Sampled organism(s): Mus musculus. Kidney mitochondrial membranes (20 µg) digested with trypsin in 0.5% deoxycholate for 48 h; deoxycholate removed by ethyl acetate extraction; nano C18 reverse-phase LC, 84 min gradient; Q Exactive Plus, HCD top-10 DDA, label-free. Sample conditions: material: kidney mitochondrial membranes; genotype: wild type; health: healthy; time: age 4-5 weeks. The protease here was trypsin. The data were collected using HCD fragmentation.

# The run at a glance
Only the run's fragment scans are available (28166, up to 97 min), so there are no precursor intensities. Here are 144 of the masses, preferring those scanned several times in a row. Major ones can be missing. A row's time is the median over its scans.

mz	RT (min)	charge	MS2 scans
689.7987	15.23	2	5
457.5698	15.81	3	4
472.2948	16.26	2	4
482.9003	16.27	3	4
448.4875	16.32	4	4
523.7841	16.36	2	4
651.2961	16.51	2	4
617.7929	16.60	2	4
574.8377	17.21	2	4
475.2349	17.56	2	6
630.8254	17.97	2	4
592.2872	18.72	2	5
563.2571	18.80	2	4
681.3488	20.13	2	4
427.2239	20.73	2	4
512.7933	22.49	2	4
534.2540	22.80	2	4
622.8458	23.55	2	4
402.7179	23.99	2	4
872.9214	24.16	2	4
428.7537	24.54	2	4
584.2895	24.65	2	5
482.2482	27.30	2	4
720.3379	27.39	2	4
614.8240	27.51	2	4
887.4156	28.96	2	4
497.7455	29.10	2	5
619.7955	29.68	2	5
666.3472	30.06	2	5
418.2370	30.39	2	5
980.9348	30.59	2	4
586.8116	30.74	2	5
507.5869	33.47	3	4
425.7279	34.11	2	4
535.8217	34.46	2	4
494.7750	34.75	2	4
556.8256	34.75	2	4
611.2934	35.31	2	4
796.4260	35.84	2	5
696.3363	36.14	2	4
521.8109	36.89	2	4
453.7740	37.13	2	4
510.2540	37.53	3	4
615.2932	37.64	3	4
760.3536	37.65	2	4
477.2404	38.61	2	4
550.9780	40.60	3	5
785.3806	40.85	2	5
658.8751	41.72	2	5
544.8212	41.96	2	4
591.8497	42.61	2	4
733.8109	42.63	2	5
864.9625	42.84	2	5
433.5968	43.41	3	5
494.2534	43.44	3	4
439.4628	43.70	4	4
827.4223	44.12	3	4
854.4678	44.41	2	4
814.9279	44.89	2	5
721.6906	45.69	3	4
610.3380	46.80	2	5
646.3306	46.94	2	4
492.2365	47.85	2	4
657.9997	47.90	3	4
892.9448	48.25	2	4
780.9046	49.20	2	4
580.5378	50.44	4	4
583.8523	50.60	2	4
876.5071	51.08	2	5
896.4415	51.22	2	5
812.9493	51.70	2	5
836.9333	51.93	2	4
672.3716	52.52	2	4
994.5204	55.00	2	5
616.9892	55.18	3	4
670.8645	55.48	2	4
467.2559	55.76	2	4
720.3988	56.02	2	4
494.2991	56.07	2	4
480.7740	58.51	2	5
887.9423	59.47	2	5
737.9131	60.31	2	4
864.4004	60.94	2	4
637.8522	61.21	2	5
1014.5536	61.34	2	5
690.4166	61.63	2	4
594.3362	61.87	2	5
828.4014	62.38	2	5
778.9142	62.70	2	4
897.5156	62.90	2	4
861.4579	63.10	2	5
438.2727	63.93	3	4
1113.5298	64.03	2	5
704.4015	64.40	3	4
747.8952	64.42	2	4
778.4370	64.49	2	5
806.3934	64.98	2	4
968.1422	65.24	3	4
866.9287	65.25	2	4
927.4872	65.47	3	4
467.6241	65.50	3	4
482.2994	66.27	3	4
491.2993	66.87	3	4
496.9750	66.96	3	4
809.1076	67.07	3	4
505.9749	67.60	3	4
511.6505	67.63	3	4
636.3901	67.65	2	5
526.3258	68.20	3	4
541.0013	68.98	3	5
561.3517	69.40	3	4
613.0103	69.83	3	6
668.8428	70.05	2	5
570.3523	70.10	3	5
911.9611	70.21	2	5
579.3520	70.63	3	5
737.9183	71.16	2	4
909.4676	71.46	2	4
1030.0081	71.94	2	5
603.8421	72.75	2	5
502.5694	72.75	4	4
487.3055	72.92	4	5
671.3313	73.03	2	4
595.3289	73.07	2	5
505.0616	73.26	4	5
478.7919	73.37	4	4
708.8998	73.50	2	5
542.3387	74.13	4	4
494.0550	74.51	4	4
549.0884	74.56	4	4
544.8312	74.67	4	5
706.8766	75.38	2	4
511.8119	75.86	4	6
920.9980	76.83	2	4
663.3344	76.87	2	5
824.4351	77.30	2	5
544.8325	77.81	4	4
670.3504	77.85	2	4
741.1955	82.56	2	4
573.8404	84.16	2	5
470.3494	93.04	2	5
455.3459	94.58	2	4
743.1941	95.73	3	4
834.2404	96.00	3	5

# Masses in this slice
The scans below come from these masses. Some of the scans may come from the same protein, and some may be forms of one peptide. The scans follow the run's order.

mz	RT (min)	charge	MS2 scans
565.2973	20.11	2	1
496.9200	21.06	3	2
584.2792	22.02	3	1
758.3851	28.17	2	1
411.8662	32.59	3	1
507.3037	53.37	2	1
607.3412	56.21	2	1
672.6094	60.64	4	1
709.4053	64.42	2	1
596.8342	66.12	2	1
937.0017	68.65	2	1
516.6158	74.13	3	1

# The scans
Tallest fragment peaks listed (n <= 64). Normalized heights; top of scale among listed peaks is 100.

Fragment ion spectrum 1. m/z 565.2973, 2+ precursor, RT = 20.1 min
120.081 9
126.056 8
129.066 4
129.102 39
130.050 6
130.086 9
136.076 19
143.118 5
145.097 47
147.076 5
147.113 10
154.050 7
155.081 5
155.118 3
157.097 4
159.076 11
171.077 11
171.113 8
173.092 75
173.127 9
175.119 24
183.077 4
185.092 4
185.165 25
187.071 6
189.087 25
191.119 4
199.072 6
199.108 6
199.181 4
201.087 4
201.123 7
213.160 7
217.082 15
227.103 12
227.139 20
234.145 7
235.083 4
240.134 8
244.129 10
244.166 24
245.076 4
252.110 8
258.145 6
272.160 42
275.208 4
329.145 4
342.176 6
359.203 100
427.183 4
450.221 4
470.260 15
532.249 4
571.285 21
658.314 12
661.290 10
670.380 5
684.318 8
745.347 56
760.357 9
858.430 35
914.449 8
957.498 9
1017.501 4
Fragment annotation:
mz,ion
175.119,y1 +R
359.203,y3 +PS
571.285,y5 +PD
658.314,y6 +S
745.347,y7 +S
858.430,y8 +I
957.498,y9 +V
173.092,b2 +TA
272.160,b3 +V
342.176,y3-17
155.081,b2-18
145.097,a2
244.166,a3
143.118,int AV-28
157.097,int SP-28
171.113,int AV
173.127,int IS-28
185.092,int SP
185.165,int VI-28
201.123,int IS
213.160,int VI
Sequence: TAVISSPDPSR, near certain, 99%
Protein: Acyl-coenzyme A synthetase ACSM2, mitochondrial (Acsm2, Q8K0L3)

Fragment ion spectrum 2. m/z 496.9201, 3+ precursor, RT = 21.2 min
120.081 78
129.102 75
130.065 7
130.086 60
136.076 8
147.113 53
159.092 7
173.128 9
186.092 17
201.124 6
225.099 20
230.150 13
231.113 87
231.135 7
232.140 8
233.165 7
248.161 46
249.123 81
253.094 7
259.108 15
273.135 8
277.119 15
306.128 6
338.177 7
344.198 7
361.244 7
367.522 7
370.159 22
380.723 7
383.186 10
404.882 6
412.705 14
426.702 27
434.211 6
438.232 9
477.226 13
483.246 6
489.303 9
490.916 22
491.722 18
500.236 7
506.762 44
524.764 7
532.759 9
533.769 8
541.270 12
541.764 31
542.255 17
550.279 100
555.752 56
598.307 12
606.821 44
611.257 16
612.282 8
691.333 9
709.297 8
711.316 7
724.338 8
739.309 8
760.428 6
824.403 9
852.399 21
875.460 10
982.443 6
Fragment annotation:
mz,ion
147.113,y1 +K
248.161,y2 +T
361.244,y3 +L
489.303,y4 +Q
760.428,y6 +RD
380.723,y6^2
875.460,y7 +D
438.232,y7^2
506.762,y8^2 +H
550.279,y9^2 +S
606.821,y10^2 +L
404.882,y10^3
277.119,b2 +EF
129.102,y1-18
130.086,y1-17
230.150,y2-18
231.135,y2-17
541.270,y9-18^2
541.764,y9-17^2
598.307,y10-17^2
259.108,b2-18
711.316,b6-18
434.211,b7-18^2
982.443,b8-18
491.722,b8-18^2
555.752,b9-18^2
249.123,a2
490.916,p-18^3
173.128,int LS-28
201.124,int LS
225.099,int SH
253.094,int HD
120.081,imm. F
Sequence: EFLSHDRDQLTK, near certain, 99%
Protein: Acyl-coenzyme A synthetase ACSM2, mitochondrial (Acsm2, Q8K0L3)

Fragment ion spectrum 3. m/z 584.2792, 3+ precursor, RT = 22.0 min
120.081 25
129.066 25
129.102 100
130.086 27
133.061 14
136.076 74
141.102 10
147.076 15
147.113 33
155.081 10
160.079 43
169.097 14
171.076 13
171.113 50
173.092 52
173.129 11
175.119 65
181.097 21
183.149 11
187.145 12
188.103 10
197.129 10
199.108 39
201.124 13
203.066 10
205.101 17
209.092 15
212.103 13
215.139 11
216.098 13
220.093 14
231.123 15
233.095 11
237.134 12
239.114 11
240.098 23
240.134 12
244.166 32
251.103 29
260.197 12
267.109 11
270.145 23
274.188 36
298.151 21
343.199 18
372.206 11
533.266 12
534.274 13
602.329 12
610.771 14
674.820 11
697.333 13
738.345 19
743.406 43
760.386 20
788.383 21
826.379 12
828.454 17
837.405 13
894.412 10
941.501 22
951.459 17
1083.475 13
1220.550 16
Fragment annotation:
mz,ion
175.119,y1 +R
274.188,y2 +V
534.274,y4 +ME
697.333,y5 +Y
826.379,y6 +E
1083.475,y8 +EQ
1220.550,y9 +H
610.771,y9^2
674.820,y10^2 +K
233.095,b2 +MT
205.101,a2
136.076,imm. Y
Sequence: MTAVKHEQEYMEVR, near certain, 99%
Protein: Transmembrane emp24 domain-containing protein 2 (Tmed2, Q9R0Q3)

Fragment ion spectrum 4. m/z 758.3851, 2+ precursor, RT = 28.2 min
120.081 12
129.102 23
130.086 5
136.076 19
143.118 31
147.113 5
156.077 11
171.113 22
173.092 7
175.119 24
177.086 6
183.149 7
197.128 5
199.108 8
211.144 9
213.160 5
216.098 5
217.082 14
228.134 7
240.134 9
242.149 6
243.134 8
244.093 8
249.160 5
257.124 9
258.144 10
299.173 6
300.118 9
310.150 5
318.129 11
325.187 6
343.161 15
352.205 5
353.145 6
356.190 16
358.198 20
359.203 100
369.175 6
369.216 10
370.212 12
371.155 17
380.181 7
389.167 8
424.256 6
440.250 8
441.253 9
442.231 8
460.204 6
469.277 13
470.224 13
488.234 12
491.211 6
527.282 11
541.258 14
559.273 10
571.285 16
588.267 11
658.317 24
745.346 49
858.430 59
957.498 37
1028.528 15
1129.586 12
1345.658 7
Compared with scan 1, the neutral mass is about 386.18 Da heavier. Recurring here: scan 1's y1, y3, y5, y6, y7, y8 and y9. Moved by the same mass: that scan's b2 to 559.273 (b6 here).
Fragment annotation:
mz,ion
175.119,y1 +R
359.203,y3 +PS
571.285,y5 +PD
658.317,y6 +S
745.346,y7 +S
858.430,y8 +I
957.498,y9 +V
1028.528,y10 +A
1129.586,y11 +T
1345.658,y13 +SE
171.113,b2 +AV
258.144,b3 +S
488.234,b5 +ET
559.273,b6 +A
240.134,b3-18
369.175,b4-18
470.224,b5-18
541.258,b6-18
143.118,a2
173.092,int TA
213.160,int VI
217.082,int SE
300.118,int SPD
318.129,int SET
389.167,int SETA
Sequence: AVSETAVISSPDPSR, near certain, 99%
Protein: Acyl-coenzyme A synthetase ACSM2, mitochondrial (Acsm2, Q8K0L3)

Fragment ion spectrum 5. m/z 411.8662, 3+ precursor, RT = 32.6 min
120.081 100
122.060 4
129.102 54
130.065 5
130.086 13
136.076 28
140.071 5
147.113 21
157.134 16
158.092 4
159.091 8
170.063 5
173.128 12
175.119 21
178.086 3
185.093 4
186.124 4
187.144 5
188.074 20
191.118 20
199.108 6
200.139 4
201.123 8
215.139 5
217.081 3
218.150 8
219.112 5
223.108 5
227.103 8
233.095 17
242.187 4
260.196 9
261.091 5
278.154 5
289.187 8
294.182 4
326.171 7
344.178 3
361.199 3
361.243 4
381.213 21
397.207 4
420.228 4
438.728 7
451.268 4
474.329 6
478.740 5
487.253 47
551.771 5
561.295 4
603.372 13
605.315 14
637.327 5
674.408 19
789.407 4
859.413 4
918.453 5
Fragment annotation:
mz,ion
175.119,y1 +R
361.199,y2 +W
605.315,y4 +PF
381.213,y5^2 +R
438.728,y6^2 +D
487.253,y7^2 +P
551.771,y8^2 +E
261.091,b2 +ME
158.092,y1-17
859.413,y6-17
478.740,y7-17^2
233.095,a2
199.108,int EP-28
227.103,int EP
120.081,imm. F
159.091,imm. W
Sequence: MEPDRPFWR, near certain, 99%
Protein: Peroxisomal succinyl-coenzyme A thioesterase (Acot4, Q8BWN8) (or a close relative)

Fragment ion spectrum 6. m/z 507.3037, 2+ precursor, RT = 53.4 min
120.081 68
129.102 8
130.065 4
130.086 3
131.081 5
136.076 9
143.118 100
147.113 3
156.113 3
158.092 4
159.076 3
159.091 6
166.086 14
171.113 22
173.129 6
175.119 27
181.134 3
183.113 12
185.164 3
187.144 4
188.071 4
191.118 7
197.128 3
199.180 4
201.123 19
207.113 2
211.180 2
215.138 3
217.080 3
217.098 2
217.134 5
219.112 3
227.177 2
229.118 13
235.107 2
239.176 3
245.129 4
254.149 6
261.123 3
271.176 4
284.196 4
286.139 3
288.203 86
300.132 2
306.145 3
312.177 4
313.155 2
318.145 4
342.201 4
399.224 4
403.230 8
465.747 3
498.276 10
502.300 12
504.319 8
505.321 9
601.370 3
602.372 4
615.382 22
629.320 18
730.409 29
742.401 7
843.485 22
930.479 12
Fragment annotation:
mz,ion
175.119,y1 +R
288.203,y2 +I
403.230,y3 +D
502.300,y4 +V
615.382,y5 +I
730.409,y6 +D
843.485,y7 +L
171.113,b2 +GI
284.196,b3 +L
399.224,b4 +D
158.092,y1-17
271.176,y2-17
143.118,a2
199.180,int IL-28
201.123,int LD-28
227.177,int IL
229.118,int LD
342.201,int ILD
Sequence: GILDIVDIR, near certain, 99%
Protein: Peroxisomal succinyl-coenzyme A thioesterase (Acot4, Q8BWN8)

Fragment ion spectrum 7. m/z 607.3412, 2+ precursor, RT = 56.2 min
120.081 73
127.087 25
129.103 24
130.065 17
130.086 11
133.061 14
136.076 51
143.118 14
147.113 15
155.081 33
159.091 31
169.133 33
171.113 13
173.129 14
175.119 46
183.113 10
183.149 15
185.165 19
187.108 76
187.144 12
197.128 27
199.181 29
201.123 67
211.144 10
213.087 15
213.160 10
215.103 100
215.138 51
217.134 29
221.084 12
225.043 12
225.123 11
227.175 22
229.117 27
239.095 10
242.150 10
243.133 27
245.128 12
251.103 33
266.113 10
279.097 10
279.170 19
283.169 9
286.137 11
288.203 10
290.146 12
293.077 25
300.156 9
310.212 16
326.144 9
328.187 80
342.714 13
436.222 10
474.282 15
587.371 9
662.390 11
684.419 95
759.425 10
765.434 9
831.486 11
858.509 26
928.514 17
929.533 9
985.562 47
Fragment annotation:
mz,ion
175.119,y1 +R
288.203,y2 +L
474.282,y3 +W
587.371,y4 +L
684.419,y5 +P
342.714,y5^2
831.486,y6 +F
985.562,y8 +GP
229.117,b2 +VE
286.137,b3 +G
201.123,a2
120.081,imm. F
159.091,imm. W
Sequence: VEGPFPLWLR, near certain, 99%
Protein: Evolutionarily conserved signaling intermediate in Toll pathway, mitochondrial (Ecsit, Q9QZH6)

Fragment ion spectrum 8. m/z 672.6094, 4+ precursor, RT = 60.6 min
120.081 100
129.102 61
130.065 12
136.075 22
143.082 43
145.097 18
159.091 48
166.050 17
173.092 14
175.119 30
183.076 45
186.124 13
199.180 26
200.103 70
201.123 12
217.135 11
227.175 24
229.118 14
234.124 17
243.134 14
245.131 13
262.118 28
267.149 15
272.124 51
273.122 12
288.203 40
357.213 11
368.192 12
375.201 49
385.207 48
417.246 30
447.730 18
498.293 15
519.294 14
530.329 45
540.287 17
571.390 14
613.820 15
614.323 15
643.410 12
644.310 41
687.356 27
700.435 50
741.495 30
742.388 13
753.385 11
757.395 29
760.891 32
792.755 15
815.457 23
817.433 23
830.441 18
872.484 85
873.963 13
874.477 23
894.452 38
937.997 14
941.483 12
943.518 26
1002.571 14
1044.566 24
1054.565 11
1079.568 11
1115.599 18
Fragment annotation:
mz,ion
175.119,y1 +R
644.310,y6
757.395,y7 +L
894.452,y8 +H
447.730,y8^2
1079.568,y10 +GK
540.287,y10^2
613.820,y11^2 +F
687.356,y12^2 +F
760.891,y13^2 +F
817.433,y14^2 +L
873.963,y15^2 +I
937.997,y16^2 +Q
200.103,b2 +AQ
941.483,b8
1054.565,b9 +I
183.076,b2-17
120.081,imm. F
159.091,imm. W
614.323,y11^2 M+1
Sequence: AQIDAWKQILFFFGKHLGSTHSR, near certain, 99%
Protein: Peroxisomal succinyl-coenzyme A thioesterase (Acot4, Q8BWN8)

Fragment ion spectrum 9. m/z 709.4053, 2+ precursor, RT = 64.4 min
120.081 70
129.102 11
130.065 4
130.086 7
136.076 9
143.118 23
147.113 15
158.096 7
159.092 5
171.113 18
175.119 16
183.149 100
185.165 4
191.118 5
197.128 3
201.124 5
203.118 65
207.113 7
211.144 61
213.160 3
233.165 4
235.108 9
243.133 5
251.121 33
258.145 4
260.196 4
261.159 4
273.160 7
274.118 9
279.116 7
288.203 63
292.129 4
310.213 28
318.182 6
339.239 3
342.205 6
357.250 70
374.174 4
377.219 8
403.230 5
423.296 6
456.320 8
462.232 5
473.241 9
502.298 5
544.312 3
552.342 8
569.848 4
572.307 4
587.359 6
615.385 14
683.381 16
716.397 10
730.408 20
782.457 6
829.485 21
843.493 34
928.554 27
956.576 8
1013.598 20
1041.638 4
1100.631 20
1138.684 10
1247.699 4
Compared with scan 6, the neutral mass is about 404.20 Da heavier. Shared peaks include that scan's y1, y2, y3, y4, y5, y6 and y7.
Fragment annotation:
mz,ion
175.119,y1 +R
288.203,y2 +I
403.230,y3 +D
502.298,y4 +V
615.385,y5 +I
730.408,y6 +D
843.493,y7 +L
956.576,y8 +I
1013.598,y9 +G
1100.631,y10 +S
1247.699,y11 +F
171.113,b2 +VA
318.182,b3 +F
462.232,b5 +SG
143.118,a2
258.145,int SGI
274.118,int FSG-18
292.129,int FSG
342.205,int ILD
120.081,imm. F
Sequence: VAFSGILDIVDIR, near certain, 99%
Protein: Peroxisomal succinyl-coenzyme A thioesterase (Acot4, Q8BWN8)

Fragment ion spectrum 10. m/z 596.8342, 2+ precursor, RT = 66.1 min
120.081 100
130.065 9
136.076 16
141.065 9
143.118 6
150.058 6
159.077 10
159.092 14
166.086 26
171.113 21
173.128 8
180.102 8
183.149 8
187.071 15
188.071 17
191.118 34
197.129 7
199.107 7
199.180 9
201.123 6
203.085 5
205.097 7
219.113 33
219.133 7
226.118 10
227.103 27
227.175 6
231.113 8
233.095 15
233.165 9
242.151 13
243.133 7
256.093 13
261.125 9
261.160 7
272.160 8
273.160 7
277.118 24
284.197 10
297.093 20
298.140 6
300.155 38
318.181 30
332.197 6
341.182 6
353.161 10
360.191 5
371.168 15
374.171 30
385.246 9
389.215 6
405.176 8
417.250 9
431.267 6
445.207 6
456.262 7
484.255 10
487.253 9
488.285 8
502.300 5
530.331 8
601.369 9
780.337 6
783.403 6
Fragment annotation:
mz,ion
219.133,y2 +LS
219.113,b2 +AF
318.181,b3 +V
417.250,b4 +V
530.331,b5 +L
601.369,b6 +A
201.123,y2-18
191.118,a2
284.197,int VLA
298.140,int APE
374.171,int PEF
445.207,int APEF
487.253,int PEFL
120.081,imm. F
Sequence: AFVVLAPEFLS, near certain, 99%
Protein: Acyl-coenzyme A synthetase ACSM2, mitochondrial (Acsm2, Q8K0L3)

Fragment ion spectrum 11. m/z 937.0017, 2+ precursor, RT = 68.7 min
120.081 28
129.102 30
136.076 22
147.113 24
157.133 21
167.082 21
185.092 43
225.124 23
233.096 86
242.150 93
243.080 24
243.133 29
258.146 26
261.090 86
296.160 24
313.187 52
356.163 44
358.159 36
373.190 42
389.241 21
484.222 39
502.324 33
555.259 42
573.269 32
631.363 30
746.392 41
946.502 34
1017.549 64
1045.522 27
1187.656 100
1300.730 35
Fragment annotation:
mz,ion
147.113,y1 +K
389.241,y3 +IE
502.324,y4 +L
631.363,y5 +E
746.392,y6 +D
946.502,y8 +SI
1017.549,y9 +A
1187.656,y11 +GL
1300.730,y12 +L
261.090,b2 +EM
573.269,b5 +LQA
129.102,y1-18
258.146,y2-18
243.080,b2-18
356.163,b3-18
484.222,b4-18
555.259,b5-18
233.096,a2
225.124,int EL-18
242.150,int LQ
243.133,int EL
313.187,int LQA
358.159,int IDE
373.190,int MLQ
Sequence: EMLQALGLASIDELIEK, near certain, 99%
Protein: Glycine dehydrogenase (decarboxylating), mitochondrial (Gldc, Q91W43)

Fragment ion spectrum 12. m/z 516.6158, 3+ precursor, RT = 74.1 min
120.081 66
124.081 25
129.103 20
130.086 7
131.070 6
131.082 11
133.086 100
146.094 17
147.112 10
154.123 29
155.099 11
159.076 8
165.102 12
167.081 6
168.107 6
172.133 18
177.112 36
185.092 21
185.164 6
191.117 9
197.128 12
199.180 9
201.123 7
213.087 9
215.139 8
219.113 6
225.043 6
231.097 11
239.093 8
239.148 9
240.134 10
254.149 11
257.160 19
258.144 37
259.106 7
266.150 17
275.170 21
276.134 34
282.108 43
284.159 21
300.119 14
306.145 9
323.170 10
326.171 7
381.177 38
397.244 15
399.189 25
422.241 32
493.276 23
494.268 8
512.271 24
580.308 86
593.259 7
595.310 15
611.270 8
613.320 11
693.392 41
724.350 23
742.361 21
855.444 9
Fragment annotation:
mz,ion
147.112,y1 +K
275.170,y2 +Q
422.241,y3 +F
493.276,y4 +A
580.308,y5 +S
693.392,y6 +L
213.087,b2 +DP
300.119,b3 +S
399.189,b4 +V
512.271,b5 +I
613.320,b6 +T
742.361,b7 +E
855.444,b8 +I
129.103,y1-18
130.086,y1-17
257.160,y2-18
258.144,y2-17
282.108,b3-18
381.177,b4-18
595.310,b6-18
724.350,b7-18
185.092,a2
131.082,int SA-28
159.076,int SA
191.117,int AF-28
197.128,int IT-18
201.123,int LS
215.139,int IT
219.113,int AF
231.097,int TE
266.150,int PSV-18
276.134,int FQ
284.159,int PSV
306.145,int SAF
397.244,int PSVI
120.081,imm. F
Sequence: DPSVITEILSAFQK, near certain, 99%
Protein: Acetyl-coenzyme A synthetase 2-like, mitochondrial (Acss1, Q99NB1)

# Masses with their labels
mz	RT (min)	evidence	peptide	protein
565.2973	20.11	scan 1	TAVISSPDPSR	Acsm2
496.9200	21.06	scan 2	EFLSHDRDQLTK	Acsm2
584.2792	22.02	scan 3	MTAVKHEQEYMEVR	Tmed2
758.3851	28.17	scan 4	AVSETAVISSPDPSR	Acsm2
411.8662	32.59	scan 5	MEPDRPFWR	Acot4 (or a close relative)
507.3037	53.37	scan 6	GILDIVDIR	Acot4
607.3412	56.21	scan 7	VEGPFPLWLR	Ecsit
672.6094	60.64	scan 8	AQIDAWKQILFFFGKHLGSTHSR	Acot4
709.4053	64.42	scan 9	VAFSGILDIVDIR	Acot4
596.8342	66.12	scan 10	AFVVLAPEFLS	Acsm2
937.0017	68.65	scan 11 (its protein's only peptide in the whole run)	EMLQALGLASIDELIEK	Gldc (rests on one peptide)
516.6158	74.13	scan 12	DPSVITEILSAFQK	Acss1

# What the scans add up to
- Scans 1, 2, 4 and 10: 4 peptides of Acyl-coenzyme A synthetase ACSM2, mitochondrial (Acsm2, Q8K0L3). These scans cover residues 488-502 and 508-526 of its 575 residues.
- Scans 5, 6, 8 and 9: 4 peptides of Peroxisomal succinyl-coenzyme A thioesterase (Acot4, Q8BWN8). These scans cover residues 84-92, 284-296 and 394-416 of its 421 residues. 1 of the peptides could also come from a close relative.